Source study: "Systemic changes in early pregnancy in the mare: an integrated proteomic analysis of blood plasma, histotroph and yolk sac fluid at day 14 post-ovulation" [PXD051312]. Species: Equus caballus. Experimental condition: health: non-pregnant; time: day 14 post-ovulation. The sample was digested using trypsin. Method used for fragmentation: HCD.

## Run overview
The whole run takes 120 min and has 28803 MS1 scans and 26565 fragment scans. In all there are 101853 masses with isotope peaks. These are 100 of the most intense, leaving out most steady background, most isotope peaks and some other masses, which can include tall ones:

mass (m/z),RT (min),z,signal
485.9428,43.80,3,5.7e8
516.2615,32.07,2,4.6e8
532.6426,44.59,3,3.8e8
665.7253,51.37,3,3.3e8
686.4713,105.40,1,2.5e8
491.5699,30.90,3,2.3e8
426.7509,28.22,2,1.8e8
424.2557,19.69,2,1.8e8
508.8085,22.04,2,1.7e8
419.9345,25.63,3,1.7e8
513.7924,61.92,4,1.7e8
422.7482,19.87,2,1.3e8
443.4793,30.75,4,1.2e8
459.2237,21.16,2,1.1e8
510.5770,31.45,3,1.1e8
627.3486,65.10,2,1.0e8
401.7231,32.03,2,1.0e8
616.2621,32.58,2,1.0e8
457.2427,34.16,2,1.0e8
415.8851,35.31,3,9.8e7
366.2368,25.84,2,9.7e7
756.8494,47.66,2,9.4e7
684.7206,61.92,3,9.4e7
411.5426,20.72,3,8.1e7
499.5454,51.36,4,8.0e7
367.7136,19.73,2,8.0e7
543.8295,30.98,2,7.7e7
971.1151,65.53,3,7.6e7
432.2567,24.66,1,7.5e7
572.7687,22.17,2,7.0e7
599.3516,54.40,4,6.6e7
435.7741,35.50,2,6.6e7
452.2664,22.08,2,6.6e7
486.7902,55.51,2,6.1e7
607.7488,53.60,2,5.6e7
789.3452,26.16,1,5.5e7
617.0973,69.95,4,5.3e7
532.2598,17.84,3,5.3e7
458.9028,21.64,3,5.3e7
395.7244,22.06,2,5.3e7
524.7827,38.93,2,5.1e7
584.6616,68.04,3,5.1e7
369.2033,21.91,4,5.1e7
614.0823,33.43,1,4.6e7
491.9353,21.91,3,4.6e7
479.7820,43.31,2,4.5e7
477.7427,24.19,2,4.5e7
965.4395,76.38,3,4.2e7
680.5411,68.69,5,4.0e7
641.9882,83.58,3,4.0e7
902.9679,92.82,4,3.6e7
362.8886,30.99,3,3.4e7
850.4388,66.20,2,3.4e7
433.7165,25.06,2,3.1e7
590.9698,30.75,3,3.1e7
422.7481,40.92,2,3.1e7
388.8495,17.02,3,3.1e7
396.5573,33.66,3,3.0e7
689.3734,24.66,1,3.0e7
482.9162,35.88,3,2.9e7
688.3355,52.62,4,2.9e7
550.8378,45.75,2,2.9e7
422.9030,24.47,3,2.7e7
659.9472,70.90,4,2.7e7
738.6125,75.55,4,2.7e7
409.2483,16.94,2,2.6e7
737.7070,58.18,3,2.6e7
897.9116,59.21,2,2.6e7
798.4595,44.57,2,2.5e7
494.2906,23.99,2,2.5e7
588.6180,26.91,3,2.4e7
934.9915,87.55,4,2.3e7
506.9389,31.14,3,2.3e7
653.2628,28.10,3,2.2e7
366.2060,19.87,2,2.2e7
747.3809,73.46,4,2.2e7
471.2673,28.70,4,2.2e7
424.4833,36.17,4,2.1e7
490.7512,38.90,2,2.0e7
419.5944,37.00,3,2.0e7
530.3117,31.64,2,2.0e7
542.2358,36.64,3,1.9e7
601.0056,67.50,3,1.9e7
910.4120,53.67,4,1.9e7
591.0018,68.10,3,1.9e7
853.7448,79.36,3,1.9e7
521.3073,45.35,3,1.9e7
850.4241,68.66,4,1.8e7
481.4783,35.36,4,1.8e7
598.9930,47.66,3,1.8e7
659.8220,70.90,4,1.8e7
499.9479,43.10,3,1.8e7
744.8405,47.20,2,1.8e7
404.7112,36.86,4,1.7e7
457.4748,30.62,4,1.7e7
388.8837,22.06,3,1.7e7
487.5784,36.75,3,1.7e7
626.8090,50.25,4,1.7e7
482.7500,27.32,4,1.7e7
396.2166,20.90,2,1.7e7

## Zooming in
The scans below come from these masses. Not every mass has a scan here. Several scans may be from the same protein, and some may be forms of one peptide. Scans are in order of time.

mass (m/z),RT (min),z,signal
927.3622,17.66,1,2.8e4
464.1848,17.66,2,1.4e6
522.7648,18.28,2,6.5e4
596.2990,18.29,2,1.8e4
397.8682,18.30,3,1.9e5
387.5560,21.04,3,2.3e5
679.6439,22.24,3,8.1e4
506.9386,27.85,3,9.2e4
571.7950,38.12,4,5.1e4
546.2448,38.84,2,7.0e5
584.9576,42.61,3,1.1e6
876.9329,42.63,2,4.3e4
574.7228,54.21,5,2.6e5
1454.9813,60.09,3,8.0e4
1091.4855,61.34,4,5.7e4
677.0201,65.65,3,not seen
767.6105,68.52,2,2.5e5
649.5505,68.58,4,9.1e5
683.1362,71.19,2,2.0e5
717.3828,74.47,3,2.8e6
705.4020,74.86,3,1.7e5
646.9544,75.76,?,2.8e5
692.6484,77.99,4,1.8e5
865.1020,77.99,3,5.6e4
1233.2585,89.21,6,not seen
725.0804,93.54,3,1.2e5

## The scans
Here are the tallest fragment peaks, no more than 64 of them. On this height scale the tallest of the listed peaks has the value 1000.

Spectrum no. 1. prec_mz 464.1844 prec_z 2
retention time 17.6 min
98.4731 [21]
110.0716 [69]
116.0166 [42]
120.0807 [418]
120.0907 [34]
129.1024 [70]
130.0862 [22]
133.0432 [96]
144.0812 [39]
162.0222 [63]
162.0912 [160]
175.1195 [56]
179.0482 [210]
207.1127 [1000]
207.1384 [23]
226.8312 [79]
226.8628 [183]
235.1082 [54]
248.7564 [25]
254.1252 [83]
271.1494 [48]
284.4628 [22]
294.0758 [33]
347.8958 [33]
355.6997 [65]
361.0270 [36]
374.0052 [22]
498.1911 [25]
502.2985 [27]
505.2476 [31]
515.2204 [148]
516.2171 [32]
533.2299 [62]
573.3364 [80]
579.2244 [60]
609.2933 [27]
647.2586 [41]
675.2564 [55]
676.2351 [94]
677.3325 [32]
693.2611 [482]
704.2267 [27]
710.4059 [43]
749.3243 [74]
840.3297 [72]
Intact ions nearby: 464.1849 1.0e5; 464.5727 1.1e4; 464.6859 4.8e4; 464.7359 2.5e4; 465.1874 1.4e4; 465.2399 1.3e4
Candidate sequences: {"SFNREDC[Carbamidomethyl]": 0.99}
Source protein: Ig-like domain-containing protein (A0A3Q2LJM7)
What each peak is:
| m/z | ion |
|---|---|
| 120.0807 | immonium F |
| 133.0432 | immonium C(cam) |
| 179.0482 | y1 |
| 207.1127 | a2 |
| 235.1082 | b2 |
| 271.1494 | internal NR |
| 294.0758 | y2 |
| 505.2476 | b4 |
| 515.2204 | internal NRED |
| 579.2244 | y4 |
| 675.2564 | y5-H2O |
| 676.2351 | y5-NH3 |
| 693.2611 | y5 |
| 749.3243 | b6 |
| 840.3297 | y6 |

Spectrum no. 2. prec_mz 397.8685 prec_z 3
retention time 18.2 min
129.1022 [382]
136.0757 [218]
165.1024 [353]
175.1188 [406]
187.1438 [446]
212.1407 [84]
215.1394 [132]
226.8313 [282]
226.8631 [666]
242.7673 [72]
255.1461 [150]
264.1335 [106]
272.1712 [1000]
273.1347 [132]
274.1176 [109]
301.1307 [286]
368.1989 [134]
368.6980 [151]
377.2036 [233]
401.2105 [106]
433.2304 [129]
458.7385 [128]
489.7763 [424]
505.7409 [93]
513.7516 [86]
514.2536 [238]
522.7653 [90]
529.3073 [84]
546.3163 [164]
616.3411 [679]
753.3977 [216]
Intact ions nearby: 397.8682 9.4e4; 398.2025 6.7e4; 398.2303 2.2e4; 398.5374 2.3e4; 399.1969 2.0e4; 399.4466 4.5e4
Candidate sequences: {"FQYHSKEPR": 0.99}
Source protein: Plasminogen (PLG, A0A9L0SQ87)
What each peak is:
| m/z | ion |
|---|---|
| 136.0757 | immonium Y |
| 175.1188 | y1 |
| 255.1461 | y2-NH3 |
| 272.1712 | y2 |
| 273.1347 | internal YH-CO |
| 301.1307 | internal YH |
| 368.1989 | y6-H2O++ |
| 377.2036 | y6++ |
| 401.2105 | y3 |
| 458.7385 | y7++ |
| 513.7516 | y8-H2O++ |
| 514.2536 | y8-NH3++ |
| 522.7653 | y8++ |
| 529.3073 | y4 |
| 616.3411 | y5 |
| 753.3977 | y6 |

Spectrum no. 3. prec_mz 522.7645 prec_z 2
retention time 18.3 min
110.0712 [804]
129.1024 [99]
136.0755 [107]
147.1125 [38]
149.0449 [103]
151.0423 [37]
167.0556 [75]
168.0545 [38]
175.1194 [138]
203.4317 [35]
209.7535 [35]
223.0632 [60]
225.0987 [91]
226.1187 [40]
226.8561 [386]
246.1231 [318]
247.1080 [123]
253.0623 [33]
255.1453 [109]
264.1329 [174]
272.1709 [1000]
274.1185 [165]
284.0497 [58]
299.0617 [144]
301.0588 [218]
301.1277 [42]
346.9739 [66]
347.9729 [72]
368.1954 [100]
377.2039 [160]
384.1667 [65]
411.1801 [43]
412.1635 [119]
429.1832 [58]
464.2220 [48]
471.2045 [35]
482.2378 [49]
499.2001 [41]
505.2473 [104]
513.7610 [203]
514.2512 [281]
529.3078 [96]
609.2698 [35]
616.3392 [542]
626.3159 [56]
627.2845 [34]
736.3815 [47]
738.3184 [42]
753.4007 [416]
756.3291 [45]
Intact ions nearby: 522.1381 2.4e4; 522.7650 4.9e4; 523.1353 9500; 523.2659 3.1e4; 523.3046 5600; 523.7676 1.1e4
Relative to scan 2, the neutral mass is about 147.07 Da lighter. The two peak together, so the shorter may have broken off the longer in the ion source. Recurring here: scan 2's y1, y2, y4, y5, y6 and y6++.
Candidate sequences: {"QYHSKEPR": 0.99}
Source protein: Plasminogen (PLG, A0A9L0SQ87)
What each peak is:
| m/z | ion |
|---|---|
| 110.0712 | immonium H |
| 136.0755 | immonium Y |
| 175.1194 | y1 |
| 225.0987 | internal HS |
| 255.1453 | y2-NH3 |
| 264.1329 | a2 |
| 272.1709 | y2 |
| 274.1185 | b2-H2O |
| 301.1277 | internal YH |
| 368.1954 | y6-H2O++ |
| 377.2039 | y6++ |
| 411.1801 | b3-H2O |
| 412.1635 | b3-NH3 |
| 429.1832 | b3 |
| 482.2378 | internal HSKE |
| 499.2001 | b4-NH3 |
| 513.7610 | parent-H2O++ |
| 514.2512 | parent-NH3++ |
| 529.3078 | y4 |
| 616.3392 | y5 |
| 626.3159 | b5-H2O |
| 627.2845 | b5-NH3 |
| 736.3815 | y6-NH3 |
| 753.4007 | y6 |
| 756.3291 | b6-NH3 |

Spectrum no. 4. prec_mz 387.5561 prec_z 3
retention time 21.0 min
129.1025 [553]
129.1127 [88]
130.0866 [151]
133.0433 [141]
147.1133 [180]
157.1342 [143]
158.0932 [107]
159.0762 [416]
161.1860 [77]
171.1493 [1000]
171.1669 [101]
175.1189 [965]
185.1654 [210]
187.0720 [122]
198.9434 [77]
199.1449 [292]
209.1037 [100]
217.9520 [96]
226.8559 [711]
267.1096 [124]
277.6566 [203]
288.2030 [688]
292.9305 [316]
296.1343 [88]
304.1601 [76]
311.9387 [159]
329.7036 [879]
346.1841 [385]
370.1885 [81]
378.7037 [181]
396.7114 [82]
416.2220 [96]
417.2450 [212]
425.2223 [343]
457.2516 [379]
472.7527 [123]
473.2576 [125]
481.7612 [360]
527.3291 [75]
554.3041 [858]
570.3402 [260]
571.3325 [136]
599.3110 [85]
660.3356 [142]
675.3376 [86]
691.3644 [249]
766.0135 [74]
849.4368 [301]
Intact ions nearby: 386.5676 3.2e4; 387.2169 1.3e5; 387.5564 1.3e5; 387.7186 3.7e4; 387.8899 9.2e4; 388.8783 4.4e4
Candidate sequences: {"VVLGTHHELR": 0.99}
Source protein: Plasminogen (PLG, A0A9L0SQ87)
What each peak is:
| m/z | ion |
|---|---|
| 129.1127 | immonium R |
| 158.0932 | y1-NH3 |
| 159.0762 | internal GT |
| 171.1493 | a2 |
| 175.1189 | y1 |
| 199.1449 | b2 |
| 267.1096 | internal HE |
| 277.6566 | y4++ |
| 288.2030 | y2 |
| 296.1343 | internal GTH |
| 346.1841 | y5++ |
| 396.7114 | y6++ |
| 416.2220 | y7-H2O++ |
| 417.2450 | y3 |
| 425.2223 | y7++ |
| 472.7527 | y8-H2O++ |
| 473.2576 | y8-H2O++ M+1 |
| 481.7612 | y8++ |
| 554.3041 | y4 |
| 691.3644 | y5 |
| 849.4368 | y7 |

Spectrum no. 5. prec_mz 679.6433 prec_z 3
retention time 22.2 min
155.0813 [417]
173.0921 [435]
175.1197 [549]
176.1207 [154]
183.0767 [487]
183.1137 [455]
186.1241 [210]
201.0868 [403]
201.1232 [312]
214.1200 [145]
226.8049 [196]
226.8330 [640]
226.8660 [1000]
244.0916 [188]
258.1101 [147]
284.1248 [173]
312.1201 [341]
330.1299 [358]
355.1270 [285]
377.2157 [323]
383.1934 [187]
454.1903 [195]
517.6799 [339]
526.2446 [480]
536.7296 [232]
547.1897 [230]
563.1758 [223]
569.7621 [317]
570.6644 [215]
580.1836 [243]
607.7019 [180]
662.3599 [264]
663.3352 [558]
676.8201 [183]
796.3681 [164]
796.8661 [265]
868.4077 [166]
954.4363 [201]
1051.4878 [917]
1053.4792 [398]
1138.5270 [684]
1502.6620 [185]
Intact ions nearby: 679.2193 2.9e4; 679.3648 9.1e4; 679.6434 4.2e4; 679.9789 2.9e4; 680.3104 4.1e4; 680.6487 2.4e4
Candidate sequences: {"EAEVQENVSPSC[Carbamidomethyl]SKDTTR": 0.90}
Source protein: Apolipoprotein B (APOB, A0A3Q2HRX3)
What each peak is:
| m/z | ion |
|---|---|
| 173.0921 | a2 |
| 175.1197 | y1 |
| 176.1207 | y1 M+1 |
| 183.0767 | b2-H2O |
| 186.1241 | internal NV-CO |
| 201.0868 | b2 |
| 214.1200 | internal NV |
| 244.0916 | internal EN |
| 258.1101 | internal QE |
| 312.1201 | b3-H2O |
| 330.1299 | b3 |
| 377.2157 | y3 |
| 526.2446 | y9++ |
| 569.7621 | y10++ |
| 796.3681 | y14-NH3++ |
| 796.8661 | y14-NH3++ M+1 |
| 954.4363 | y8 |
| 1051.4878 | y9 |
| 1138.5270 | y10 |

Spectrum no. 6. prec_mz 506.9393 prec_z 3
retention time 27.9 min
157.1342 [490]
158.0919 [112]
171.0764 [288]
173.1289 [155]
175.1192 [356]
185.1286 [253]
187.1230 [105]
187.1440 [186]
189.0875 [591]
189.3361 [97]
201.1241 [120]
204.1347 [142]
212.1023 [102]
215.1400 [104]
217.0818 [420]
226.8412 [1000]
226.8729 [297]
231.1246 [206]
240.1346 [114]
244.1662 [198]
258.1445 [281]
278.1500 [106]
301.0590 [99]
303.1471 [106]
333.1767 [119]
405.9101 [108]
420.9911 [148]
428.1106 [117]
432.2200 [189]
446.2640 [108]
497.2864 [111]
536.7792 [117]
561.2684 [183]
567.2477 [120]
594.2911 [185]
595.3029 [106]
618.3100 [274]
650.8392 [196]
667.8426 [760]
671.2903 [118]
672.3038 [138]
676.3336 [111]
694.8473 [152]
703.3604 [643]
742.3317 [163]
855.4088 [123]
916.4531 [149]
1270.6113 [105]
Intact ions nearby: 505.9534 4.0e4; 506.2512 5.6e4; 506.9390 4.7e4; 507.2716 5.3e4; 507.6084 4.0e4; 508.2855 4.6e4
Candidate sequences: {"LAVYRAGVQEGAER": 0.99}
Source protein: Apolipoprotein E (APOE, F6VBP9)
What each peak is:
| m/z | ion |
|---|---|
| 157.1342 | a2 |
| 158.0919 | y1-NH3 |
| 175.1192 | y1 |
| 185.1286 | b2 |
| 432.2200 | y4 |
| 536.7792 | y10++ |
| 561.2684 | y5 |
| 618.3100 | y11++ |
| 667.8426 | y12++ |
| 694.8473 | y13-NH3++ |
| 703.3604 | y13++ |
| 916.4531 | y9 |

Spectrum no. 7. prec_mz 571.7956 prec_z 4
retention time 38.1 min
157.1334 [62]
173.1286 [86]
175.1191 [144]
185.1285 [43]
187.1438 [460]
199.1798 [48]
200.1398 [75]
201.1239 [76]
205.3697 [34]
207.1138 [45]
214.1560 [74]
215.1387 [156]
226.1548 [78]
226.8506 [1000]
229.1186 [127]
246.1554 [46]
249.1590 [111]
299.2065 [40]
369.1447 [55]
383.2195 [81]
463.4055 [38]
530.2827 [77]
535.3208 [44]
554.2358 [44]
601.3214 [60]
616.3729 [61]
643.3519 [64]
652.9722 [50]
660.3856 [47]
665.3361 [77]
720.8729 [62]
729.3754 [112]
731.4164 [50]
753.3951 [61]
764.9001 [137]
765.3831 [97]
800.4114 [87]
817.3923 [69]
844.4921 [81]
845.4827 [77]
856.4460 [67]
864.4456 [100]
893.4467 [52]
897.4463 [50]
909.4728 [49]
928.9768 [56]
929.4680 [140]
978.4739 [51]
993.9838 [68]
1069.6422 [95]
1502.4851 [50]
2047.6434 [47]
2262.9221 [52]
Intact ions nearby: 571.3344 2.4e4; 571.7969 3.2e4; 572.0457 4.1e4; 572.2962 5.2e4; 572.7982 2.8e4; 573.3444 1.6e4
Candidate sequences: {"AKVEEQAAQMRLQAEAFHAR": 0.99}
Source protein: Apolipoprotein E (APOE, F6VBP9)
What each peak is:
| m/z | ion |
|---|---|
| 175.1191 | y1 |
| 200.1398 | b2 |
| 246.1554 | y2 |
| 299.2065 | b3 |
| 383.2195 | y3 |
| 530.2827 | y4 |
| 601.3214 | y5 |
| 665.3361 | y11++ |
| 720.8729 | y12-NH3++ |
| 729.3754 | y12++ |
| 764.9001 | y13++ |
| 800.4114 | y14++ |
| 864.4456 | y15++ |
| 928.9768 | y16++ |
| 929.4680 | y8 |

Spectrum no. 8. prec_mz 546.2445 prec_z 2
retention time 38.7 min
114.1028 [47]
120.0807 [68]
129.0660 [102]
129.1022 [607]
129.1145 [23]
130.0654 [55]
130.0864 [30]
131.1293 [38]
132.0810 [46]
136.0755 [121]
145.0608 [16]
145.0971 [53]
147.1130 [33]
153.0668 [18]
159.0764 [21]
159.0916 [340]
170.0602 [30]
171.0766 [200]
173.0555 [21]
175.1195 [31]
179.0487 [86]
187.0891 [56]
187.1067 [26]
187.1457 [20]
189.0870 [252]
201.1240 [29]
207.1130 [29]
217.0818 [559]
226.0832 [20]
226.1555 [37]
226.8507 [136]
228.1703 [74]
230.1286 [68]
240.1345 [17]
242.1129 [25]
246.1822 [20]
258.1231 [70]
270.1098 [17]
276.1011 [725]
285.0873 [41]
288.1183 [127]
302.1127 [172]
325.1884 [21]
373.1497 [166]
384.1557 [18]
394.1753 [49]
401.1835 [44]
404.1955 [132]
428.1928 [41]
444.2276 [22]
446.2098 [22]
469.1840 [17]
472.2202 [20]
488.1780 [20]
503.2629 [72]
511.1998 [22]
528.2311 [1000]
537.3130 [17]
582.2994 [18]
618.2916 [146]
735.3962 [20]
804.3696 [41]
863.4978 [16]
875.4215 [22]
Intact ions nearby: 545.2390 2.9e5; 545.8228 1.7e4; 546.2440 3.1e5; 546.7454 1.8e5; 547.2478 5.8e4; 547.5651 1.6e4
Candidate sequences: {"TDAWDVKPC[Carbamidomethyl]": 0.99}
Source protein: Beta-2-glycoprotein 1 (APOH, F6Z041)
What each peak is:
| m/z | ion |
|---|---|
| 159.0916 | immonium W |
| 179.0487 | y1 |
| 189.0870 | a2 |
| 217.0818 | b2 |
| 270.1098 | b3-H2O |
| 276.1011 | y2 |
| 288.1183 | b3 |
| 373.1497 | internal DAW |
| 394.1753 | y6-NH3++ |
| 401.1835 | internal WDV |
| 404.1955 | y3 |
| 472.2202 | internal AWDV |
| 488.1780 | internal DAWD |
| 503.2629 | y4 |
| 618.2916 | y5 |
| 804.3696 | y6 |

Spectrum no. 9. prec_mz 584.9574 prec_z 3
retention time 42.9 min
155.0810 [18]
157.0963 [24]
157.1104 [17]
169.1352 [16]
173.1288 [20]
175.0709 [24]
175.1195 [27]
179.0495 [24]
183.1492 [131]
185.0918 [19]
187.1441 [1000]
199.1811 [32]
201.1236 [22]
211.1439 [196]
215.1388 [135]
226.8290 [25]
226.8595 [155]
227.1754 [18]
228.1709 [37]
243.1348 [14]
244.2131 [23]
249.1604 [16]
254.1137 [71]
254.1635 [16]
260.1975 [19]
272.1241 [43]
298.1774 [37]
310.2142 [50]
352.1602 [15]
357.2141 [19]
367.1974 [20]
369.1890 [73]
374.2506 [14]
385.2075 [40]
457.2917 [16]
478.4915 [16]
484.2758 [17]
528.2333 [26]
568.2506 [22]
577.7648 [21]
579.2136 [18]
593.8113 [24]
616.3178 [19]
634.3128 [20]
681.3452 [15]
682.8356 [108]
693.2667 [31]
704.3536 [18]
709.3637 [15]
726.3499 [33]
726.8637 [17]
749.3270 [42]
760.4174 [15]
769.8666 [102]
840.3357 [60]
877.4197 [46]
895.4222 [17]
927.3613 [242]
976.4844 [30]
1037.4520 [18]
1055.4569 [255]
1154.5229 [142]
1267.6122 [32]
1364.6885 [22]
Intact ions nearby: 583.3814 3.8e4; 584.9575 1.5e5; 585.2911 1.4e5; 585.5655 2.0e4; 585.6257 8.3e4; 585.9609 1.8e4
Relative to scan 1, this peptide measures about 825.50 Da heavier. Recurring here: that scan's y1, y4, y5 and y6.
Candidate sequences: {"TLSSPLVKSFNREDC[Carbamidomethyl]": 0.99}
Source protein: Ig-like domain-containing protein (A0A3Q2LJM7)
What each peak is:
| m/z | ion |
|---|---|
| 157.0963 | internal SP-CO |
| 173.1288 | internal LS-CO |
| 175.0709 | internal SS |
| 179.0495 | y1 |
| 183.1492 | internal PL-CO |
| 185.0918 | internal SP |
| 187.1441 | a2 |
| 201.1236 | internal LS |
| 211.1439 | internal PL |
| 215.1388 | b2 |
| 228.1709 | internal VK |
| 254.1137 | internal SSP-H2O |
| 272.1241 | internal SSP |
| 298.1774 | internal SPL |
| 310.2142 | internal PLV |
| 385.2075 | internal LSSP |
| 528.2333 | y8++ |
| 577.7648 | y9++ |
| 579.2136 | y4 |
| 634.3128 | y10++ |
| 682.8356 | y11++ |
| 693.2667 | y5 |
| 726.3499 | y12++ |
| 769.8666 | y13++ |
| 840.3357 | y6 |
| 927.3613 | y7 |
| 1037.4520 | y8-H2O |
| 1055.4569 | y8 |
| 1154.5229 | y9 |
| 1267.6122 | y10 |

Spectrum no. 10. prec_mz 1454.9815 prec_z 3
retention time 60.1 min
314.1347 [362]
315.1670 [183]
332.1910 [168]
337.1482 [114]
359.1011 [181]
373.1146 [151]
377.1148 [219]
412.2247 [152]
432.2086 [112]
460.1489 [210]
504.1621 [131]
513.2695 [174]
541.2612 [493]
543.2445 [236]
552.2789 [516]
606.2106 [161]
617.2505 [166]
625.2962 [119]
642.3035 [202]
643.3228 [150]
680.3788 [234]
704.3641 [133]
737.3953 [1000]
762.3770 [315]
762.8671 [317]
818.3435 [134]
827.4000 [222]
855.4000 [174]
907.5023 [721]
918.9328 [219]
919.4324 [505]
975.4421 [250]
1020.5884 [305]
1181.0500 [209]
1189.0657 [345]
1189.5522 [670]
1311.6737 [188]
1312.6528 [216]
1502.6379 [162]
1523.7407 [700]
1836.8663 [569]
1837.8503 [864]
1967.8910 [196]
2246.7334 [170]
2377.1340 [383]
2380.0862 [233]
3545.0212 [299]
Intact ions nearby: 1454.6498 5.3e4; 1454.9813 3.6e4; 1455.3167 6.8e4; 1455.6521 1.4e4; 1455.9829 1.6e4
Candidate sequences: {"C[Carbamidomethyl]SETQQSFSNSSPTDTQVPSVQEPSEPDC[Carbamidomethyl]MLGIGKGYQGK at M+2": 0.75, "C[Carbamidomethyl]SETQQSFSN[Deamidated]SSPTDTQVPSVQEPSEPDC[Carbamidomethyl]MLGIGKGYQGK at M+1": 0.05, "something else": 0.20}
Source protein: Plasminogen (PLG, A0A9L0SQ87)
What each peak is, taking the likeliest candidate:
| m/z | ion |
|---|---|
| 314.1347 | internal PTD |
| 315.1670 | y3-NH3 |
| 332.1910 | y3 |
| 359.1011 | b3-H2O |
| 377.1148 | b3 |
| 460.1489 | b4-H2O |
| 504.1621 | internal PDC[Carbamidomethyl]M |
| 541.2612 | internal PSVQE |
| 543.2445 | internal PTDTQ |
| 552.2789 | y5 |
| 606.2106 | b5 |
| 680.3788 | y6 |
| 737.3953 | y7 |
| 762.3770 | y14++ |
| 907.5023 | y9 |
| 918.9328 | y17++ |
| 919.4324 | y17++ M+1 |
| 1020.5884 | y10 |
| 1189.0657 | y22++ |
| 1311.6737 | y12 |
| 1523.7407 | y14 |
| 1836.8663 | y17 |
| 2377.1340 | y22 |

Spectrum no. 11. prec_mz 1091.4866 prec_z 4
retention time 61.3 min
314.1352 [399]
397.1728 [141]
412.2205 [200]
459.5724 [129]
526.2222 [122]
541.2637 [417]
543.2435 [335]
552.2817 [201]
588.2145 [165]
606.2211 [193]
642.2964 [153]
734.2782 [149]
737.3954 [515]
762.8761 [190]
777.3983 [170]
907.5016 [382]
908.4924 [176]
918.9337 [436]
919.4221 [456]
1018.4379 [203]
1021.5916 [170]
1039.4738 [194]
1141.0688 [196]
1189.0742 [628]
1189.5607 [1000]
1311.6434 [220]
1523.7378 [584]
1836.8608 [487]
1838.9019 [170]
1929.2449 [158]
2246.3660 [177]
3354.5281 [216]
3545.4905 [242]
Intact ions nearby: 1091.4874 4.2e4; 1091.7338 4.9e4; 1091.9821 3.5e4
Candidate sequences: {"C[Carbamidomethyl]SETQQSFSNSSPTDTQVPSVQEPSEPDC[Carbamidomethyl]MLGIGKGYQGK at M+2": 0.35, "C[Carbamidomethyl]SETQQSFSN[Deamidated]SSPTDTQVPSVQEPSEPDC[Carbamidomethyl]MLGIGKGYQGK at M+1": 0.15, "something else": 0.50}
Source protein: Plasminogen (PLG, A0A9L0SQ87), if the peptide is right
What each peak is, taking the likeliest candidate:
| m/z | ion |
|---|---|
| 314.1352 | internal PTD |
| 412.2205 | internal QVPS |
| 541.2637 | internal PSVQE |
| 543.2435 | internal PTDTQ |
| 552.2817 | y5 |
| 588.2145 | b5-H2O |
| 606.2211 | b5 |
| 734.2782 | b6 |
| 737.3954 | y7 |
| 907.5016 | y9 |
| 918.9337 | y17++ |
| 1189.0742 | y22++ |
| 1311.6434 | y12 |
| 1523.7378 | y14 |
| 1836.8608 | y17 |

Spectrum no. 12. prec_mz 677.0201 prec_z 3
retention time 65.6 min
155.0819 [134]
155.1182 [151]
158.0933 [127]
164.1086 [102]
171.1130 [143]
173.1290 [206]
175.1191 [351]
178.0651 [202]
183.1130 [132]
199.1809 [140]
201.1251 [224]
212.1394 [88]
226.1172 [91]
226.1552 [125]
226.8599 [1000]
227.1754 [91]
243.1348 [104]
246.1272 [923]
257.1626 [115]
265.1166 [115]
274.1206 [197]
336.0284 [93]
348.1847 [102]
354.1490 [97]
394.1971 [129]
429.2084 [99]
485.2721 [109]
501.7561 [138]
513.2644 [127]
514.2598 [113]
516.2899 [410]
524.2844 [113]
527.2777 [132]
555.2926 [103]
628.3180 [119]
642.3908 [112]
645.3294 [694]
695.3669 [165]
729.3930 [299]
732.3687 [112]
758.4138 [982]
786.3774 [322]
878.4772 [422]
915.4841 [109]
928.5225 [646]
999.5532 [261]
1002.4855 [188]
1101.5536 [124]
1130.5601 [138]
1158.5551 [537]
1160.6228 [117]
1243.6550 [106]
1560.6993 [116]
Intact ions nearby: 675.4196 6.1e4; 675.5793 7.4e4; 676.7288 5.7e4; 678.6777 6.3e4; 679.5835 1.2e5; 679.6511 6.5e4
Candidate sequences: {"C[Carbamidomethyl]LPRVC[Carbamidomethyl]PFAGILENGAVR": 0.99}
Source protein: Beta-2-glycoprotein 1 (APOH, F6Z041)
What each peak is:
| m/z | ion |
|---|---|
| 158.0933 | y1-NH3 |
| 171.1130 | internal GI |
| 175.1191 | y1 |
| 199.1809 | internal IL-CO |
| 227.1754 | internal IL |
| 243.1348 | internal LE |
| 246.1272 | a2 |
| 257.1626 | y2-NH3 |
| 274.1206 | b2 |
| 513.2644 | internal PRVC[Carbamidomethyl] |
| 516.2899 | y5 |
| 527.2777 | b4 |
| 645.3294 | y6 |
| 758.4138 | y7 |
| 786.3774 | b6 |
| 878.4772 | y16++ |
| 928.5225 | y9 |
| 999.5532 | y10 |
| 1101.5536 | b9 |
| 1130.5601 | a10 |
| 1158.5551 | b10 |

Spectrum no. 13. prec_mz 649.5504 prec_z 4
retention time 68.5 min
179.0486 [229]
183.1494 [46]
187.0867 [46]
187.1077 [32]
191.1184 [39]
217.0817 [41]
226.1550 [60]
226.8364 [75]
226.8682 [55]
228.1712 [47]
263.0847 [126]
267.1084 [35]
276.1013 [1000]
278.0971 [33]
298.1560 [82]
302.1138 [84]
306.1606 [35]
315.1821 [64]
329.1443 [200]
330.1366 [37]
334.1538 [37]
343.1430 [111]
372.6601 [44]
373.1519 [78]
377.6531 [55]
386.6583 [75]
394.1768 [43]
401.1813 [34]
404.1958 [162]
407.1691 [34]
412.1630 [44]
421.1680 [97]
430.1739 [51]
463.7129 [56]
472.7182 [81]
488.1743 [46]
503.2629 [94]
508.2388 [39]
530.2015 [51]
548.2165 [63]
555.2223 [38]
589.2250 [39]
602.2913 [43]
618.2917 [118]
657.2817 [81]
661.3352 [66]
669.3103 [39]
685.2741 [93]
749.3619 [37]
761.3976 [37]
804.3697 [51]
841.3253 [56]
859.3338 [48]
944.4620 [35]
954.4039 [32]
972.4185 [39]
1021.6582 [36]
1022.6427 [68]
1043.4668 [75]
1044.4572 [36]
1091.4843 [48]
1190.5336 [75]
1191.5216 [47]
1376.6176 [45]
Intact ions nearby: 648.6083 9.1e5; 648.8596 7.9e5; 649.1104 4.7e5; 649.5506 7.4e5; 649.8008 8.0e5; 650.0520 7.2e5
Compared with scan 8, this peptide measures about 1503.70 Da heavier. The peaks in common include scan 8's y1, y2, y3, y4, y5 and y6.
Candidate sequences: {"C[Pyro-carbamidomethyl]FKEHSSLAFWKTDAWDVKPC[Carbamidomethyl]": 0.70, "something else": 0.30}
Source protein: Beta-2-glycoprotein 1 (APOH, F6Z041), if the peptide is right
What each peak is:
| m/z | ion |
|---|---|
| 179.0486 | y1 |
| 217.0817 | internal TD |
| 226.1550 | internal KP |
| 228.1712 | internal VK |
| 263.0847 | a2 |
| 267.1084 | internal EH |
| 276.1013 | y2 |
| 302.1138 | internal WD |
| 306.1606 | internal FW-CO |
| 315.1821 | internal WK |
| 334.1538 | internal FW |
| 343.1430 | b5++ |
| 373.1519 | internal DAW |
| 377.6531 | b6-H2O++ |
| 386.6583 | b6++ |
| 394.1768 | y6-NH3++ |
| 401.1813 | internal WDV |
| 404.1958 | y3 |
| 421.1680 | b7-H2O++ |
| 430.1739 | b7++ |
| 488.1743 | internal DAWD |
| 503.2629 | y4 |
| 530.2015 | b4-H2O |
| 548.2165 | b4 |
| 618.2917 | y5 |
| 657.2817 | a5 |
| 685.2741 | b5 |
| 804.3697 | y6 |
| 841.3253 | b7-H2O |
| 859.3338 | b7 |
| 954.4039 | b8-H2O |
| 972.4185 | b8 |
| 1043.4668 | b9 |
| 1091.4843 | y9 |
| 1190.5336 | b10 |
| 1376.6176 | b11 |

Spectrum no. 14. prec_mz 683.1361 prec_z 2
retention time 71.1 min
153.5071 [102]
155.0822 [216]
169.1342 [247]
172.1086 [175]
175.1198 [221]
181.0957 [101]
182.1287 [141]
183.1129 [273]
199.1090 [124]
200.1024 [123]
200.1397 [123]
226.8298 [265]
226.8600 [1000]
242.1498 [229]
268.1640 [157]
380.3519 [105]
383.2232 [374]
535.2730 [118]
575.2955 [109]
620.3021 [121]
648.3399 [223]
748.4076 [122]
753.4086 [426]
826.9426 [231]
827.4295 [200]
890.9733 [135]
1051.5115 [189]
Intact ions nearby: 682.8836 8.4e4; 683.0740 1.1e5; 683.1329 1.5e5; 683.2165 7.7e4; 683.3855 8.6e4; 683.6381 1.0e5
Candidate sequences: none found

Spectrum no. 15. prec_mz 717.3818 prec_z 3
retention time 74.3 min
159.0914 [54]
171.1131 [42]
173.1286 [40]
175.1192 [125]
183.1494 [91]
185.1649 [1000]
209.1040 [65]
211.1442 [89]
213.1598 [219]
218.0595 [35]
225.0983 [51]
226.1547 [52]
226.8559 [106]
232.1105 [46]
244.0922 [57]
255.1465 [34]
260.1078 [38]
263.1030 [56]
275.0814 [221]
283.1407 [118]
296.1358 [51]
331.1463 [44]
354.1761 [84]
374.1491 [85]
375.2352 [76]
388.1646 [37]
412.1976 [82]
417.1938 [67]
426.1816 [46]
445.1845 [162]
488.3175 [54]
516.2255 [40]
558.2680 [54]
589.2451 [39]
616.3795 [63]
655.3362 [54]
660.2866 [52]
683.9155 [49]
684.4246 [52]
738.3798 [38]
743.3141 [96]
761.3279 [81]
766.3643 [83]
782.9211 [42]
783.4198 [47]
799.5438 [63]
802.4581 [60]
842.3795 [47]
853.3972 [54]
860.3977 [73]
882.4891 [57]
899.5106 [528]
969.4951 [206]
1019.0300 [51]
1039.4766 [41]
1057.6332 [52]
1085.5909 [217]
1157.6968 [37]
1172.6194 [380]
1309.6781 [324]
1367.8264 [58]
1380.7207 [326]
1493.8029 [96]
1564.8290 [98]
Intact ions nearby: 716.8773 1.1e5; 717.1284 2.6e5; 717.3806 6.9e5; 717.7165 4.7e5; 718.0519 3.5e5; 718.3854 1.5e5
Candidate sequences: {"IVGGC[Carbamidomethyl]VAIAHSWPWQISLR": 0.99}
Source protein: Plasminogen (PLG, A0A9L0SQ87)
What each peak is:
| m/z | ion |
|---|---|
| 159.0914 | immonium W |
| 171.1131 | internal VA |
| 175.1192 | y1 |
| 185.1649 | a2 |
| 209.1040 | internal AH |
| 213.1598 | b2 |
| 218.0595 | internal GC[Carbamidomethyl] |
| 225.0983 | internal HS |
| 232.1105 | internal C[Carbamidomethyl]V-CO |
| 260.1078 | internal C[Carbamidomethyl]V |
| 275.0814 | internal GGC[Carbamidomethyl] |
| 296.1358 | internal AHS |
| 331.1463 | internal C[Carbamidomethyl]VA |
| 374.1491 | internal VGGC[Carbamidomethyl] |
| 375.2352 | y3 |
| 388.1646 | internal GC[Carbamidomethyl]VA |
| 412.1976 | internal PWQ |
| 488.3175 | y4 |
| 616.3795 | y5 |
| 782.9211 | y13++ |
| 783.4198 | y13++ M+1 |
| 802.4581 | y6 |
| 882.4891 | y7-NH3 |
| 899.5106 | y7 |
| 969.4951 | y17++ |
| 1019.0300 | y18++ |
| 1085.5909 | y8 |
| 1172.6194 | y9 |
| 1309.6781 | y10 |
| 1380.7207 | y11 |
| 1493.8029 | y12 |
| 1564.8290 | y13 |

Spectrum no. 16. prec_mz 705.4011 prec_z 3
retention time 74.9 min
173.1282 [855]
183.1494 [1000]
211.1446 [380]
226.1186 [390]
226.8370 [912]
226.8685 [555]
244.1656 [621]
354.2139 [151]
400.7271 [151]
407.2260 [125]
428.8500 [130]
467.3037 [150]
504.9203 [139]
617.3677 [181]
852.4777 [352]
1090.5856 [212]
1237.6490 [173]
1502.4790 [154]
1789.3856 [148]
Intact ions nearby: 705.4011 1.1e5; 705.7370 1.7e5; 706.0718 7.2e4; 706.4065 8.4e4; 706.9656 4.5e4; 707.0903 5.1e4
Candidate sequences: {"SIPIPQKLFGEVTSPLYPK": 0.90}
Source protein: Complement C1r subcomponent (C1R, F6Z5L1)
What each peak is:
| m/z | ion |
|---|---|
| 173.1282 | a2 |
| 244.1656 | y2 |
| 354.2139 | internal PQK |
| 407.2260 | y3 |
| 617.3677 | y5 |
| 852.4777 | y15++ |
| 1090.5856 | y10 |
| 1237.6490 | y11 |

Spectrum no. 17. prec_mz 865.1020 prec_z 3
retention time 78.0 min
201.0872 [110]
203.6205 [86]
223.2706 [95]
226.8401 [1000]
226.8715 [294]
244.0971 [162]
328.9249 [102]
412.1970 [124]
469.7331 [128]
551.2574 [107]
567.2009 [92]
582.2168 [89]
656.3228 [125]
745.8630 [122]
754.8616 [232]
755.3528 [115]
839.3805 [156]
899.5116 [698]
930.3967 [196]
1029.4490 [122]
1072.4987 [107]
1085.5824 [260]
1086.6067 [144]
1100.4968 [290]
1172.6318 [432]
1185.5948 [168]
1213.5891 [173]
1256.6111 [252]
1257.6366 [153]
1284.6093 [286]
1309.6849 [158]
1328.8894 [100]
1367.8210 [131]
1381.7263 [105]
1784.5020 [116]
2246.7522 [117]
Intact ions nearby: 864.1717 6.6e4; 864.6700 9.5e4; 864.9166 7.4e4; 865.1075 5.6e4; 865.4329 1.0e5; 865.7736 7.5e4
Candidate sequences: {"C[Pyro-carbamidomethyl]SGRIVGGC[Carbamidomethyl]VAIAHSWPWQISLR": 0.35, "something else": 0.65}
Source protein: Plasminogen (PLG, A0A9L0SQ87), if the peptide is right
What each peak is:
| m/z | ion |
|---|---|
| 412.1970 | internal PWQ |
| 656.3228 | b6 |
| 745.8630 | b15-H2O++ |
| 754.8616 | b15++ |
| 839.3805 | b16-NH3++ |
| 899.5116 | y7 |
| 930.3967 | b9 |
| 1029.4490 | b10 |
| 1085.5824 | y8 |
| 1100.4968 | b11 |
| 1172.6318 | y9 |
| 1185.5948 | a12 |
| 1213.5891 | b12 |
| 1284.6093 | b13 |
| 1309.6849 | y10 |

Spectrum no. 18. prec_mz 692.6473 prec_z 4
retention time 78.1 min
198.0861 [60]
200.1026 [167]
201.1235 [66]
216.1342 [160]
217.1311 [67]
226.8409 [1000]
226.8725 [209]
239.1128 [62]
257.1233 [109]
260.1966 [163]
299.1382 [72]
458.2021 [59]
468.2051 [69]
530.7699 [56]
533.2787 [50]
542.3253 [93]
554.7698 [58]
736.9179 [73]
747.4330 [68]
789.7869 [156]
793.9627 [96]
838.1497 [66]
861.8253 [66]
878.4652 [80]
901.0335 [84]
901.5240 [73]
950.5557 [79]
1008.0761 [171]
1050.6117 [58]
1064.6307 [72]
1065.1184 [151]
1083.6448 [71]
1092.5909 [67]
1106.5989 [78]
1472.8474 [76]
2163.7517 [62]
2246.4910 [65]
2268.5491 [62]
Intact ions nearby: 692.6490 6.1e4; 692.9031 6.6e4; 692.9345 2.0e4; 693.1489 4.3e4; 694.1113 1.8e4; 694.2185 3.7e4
Candidate sequences: {"LAAGAQQIDVSKLFLEPSRADIALLK": 0.90}
Source protein: Plasminogen (PLG, A0A9L0SQ87)
What each peak is:
| m/z | ion |
|---|---|
| 200.1026 | internal AAG |
| 257.1233 | internal GAQ |
| 260.1966 | y2 |
| 542.3253 | y10++ |
| 736.9179 | y13++ |
| 838.1497 | y23+++ |
| 861.8253 | y24+++ |
| 901.0335 | y16++ |
| 950.5557 | y17++ |
| 1008.0761 | y18++ |
| 1064.6307 | y19++ |
| 1083.6448 | y10 |
| 1472.8474 | y13 |

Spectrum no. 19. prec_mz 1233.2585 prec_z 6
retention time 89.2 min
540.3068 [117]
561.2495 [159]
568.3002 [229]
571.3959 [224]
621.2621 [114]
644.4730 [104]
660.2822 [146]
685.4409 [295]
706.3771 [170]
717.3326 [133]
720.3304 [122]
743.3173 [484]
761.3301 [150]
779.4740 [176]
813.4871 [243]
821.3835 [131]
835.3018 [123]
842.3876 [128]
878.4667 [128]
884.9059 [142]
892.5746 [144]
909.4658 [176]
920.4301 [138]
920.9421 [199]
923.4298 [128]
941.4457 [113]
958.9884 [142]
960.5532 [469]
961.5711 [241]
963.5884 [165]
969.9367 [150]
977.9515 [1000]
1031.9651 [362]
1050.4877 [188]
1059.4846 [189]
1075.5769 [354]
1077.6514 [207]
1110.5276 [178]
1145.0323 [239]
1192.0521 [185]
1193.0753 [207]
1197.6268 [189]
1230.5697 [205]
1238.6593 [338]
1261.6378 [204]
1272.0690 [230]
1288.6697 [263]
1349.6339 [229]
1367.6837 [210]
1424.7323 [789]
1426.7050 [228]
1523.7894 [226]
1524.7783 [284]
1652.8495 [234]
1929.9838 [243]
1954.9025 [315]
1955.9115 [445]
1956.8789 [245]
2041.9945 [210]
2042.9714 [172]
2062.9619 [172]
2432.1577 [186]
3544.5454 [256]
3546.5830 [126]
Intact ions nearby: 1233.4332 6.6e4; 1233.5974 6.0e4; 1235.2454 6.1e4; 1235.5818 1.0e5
Candidate sequences: no peptide assigned

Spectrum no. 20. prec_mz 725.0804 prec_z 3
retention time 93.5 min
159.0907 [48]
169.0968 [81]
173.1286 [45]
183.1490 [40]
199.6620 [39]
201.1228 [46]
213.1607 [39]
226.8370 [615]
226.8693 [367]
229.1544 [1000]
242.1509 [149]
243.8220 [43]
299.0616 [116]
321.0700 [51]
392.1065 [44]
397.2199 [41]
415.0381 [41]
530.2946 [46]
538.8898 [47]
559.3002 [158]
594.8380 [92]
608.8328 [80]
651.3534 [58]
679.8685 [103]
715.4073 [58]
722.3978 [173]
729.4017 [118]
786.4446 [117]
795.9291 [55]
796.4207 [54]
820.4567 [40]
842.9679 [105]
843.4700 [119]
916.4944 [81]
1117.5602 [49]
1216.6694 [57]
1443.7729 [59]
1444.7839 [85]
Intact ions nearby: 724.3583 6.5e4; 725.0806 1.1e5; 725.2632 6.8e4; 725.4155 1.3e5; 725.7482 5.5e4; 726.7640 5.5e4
Candidate sequences: {"LQPWLRQHLEGVLNFLPL": 0.90}
Source protein: Complement C2 (C2, A0A3Q2IDE0)
What each peak is:
| m/z | ion |
|---|---|
| 159.0907 | immonium W |
| 229.1544 | y2 |
| 242.1509 | b2 |
| 397.2199 | internal PWL |
| 530.2946 | b8++ |
| 651.3534 | b10++ |
| 679.8685 | b11++ |
| 729.4017 | b12++ |
| 842.9679 | b14++ |
| 843.4700 | b14++ M+1 |
| 916.4944 | b15++ |

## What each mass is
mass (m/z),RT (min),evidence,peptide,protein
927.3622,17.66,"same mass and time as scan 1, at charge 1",SFNREDC[Carbamidomethyl],Ig-like domain-containing protein (A0A3Q2LJM7)
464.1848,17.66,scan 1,SFNREDC[Carbamidomethyl],Ig-like domain-containing protein (A0A3Q2LJM7)
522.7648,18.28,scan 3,QYHSKEPR,PLG
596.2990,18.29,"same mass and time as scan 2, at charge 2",FQYHSKEPR,PLG
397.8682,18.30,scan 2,FQYHSKEPR,PLG
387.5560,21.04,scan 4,VVLGTHHELR,PLG
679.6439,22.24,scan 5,EAEVQENVSPSC[Carbamidomethyl]SKDTTR,APOB
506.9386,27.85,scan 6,LAVYRAGVQEGAER,APOE
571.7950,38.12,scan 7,AKVEEQAAQMRLQAEAFHAR,APOE
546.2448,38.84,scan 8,TDAWDVKPC[Carbamidomethyl],APOH
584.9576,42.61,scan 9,TLSSPLVKSFNREDC[Carbamidomethyl],Ig-like domain-containing protein (A0A3Q2LJM7)
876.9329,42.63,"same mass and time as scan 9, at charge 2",TLSSPLVKSFNREDC[Carbamidomethyl],Ig-like domain-containing protein (A0A3Q2LJM7)
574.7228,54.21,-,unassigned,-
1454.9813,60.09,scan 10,C[Carbamidomethyl]SETQQSFSNSSPTDTQVPSVQEPSEPDC[Carbamidomethyl]MLGIGKGYQGK at M+2 (uncertain),PLG
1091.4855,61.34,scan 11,C[Carbamidomethyl]SETQQSFSNSSPTDTQVPSVQEPSEPDC[Carbamidomethyl]MLGIGKGYQGK at M+2 (only a guess),"PLG, if the peptide is right"
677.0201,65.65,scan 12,C[Carbamidomethyl]LPRVC[Carbamidomethyl]PFAGILENGAVR,APOH
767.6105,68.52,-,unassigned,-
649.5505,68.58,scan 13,C[Pyro-carbamidomethyl]FKEHSSLAFWKTDAWDVKPC[Carbamidomethyl] (uncertain),"APOH, if the peptide is right"
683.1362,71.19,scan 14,unassigned,-
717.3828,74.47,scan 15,IVGGC[Carbamidomethyl]VAIAHSWPWQISLR,PLG
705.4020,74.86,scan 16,SIPIPQKLFGEVTSPLYPK,C1R
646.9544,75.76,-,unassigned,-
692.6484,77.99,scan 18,LAAGAQQIDVSKLFLEPSRADIALLK,PLG
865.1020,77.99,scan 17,C[Pyro-carbamidomethyl]SGRIVGGC[Carbamidomethyl]VAIAHSWPWQISLR (only a guess),"PLG, if the peptide is right"
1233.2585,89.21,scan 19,unassigned,-
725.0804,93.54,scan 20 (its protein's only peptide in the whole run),LQPWLRQHLEGVLNFLPL,Complement C2 (A0A3Q2IDE0) (rests on one peptide)

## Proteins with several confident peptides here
- Scans 1 and 9: 2 peptides of Ig-like domain-containing protein (A0A3Q2LJM7). These scans cover residues 130-144 of its 144 residues.
- Scans 2, 3, 4, 10, 15 and 18: 6 peptides of Plasminogen (PLG, A0A9L0SQ87). These scans cover residues 131-139, 521-560, 649-667 and 703-738 of its 878 residues. Scans 11 and 17 may belong here too.
- Scans 6 and 7: 2 peptides of Apolipoprotein E (APOE, F6VBP9). These scans cover residues 174-187 and 245-264 of its 303 residues.
- Scans 8 and 12: 2 peptides of Beta-2-glycoprotein 1 (APOH, F6Z041). These scans cover residues 79-96 and 337-345 of its 345 residues. Scan 13 may belong here too.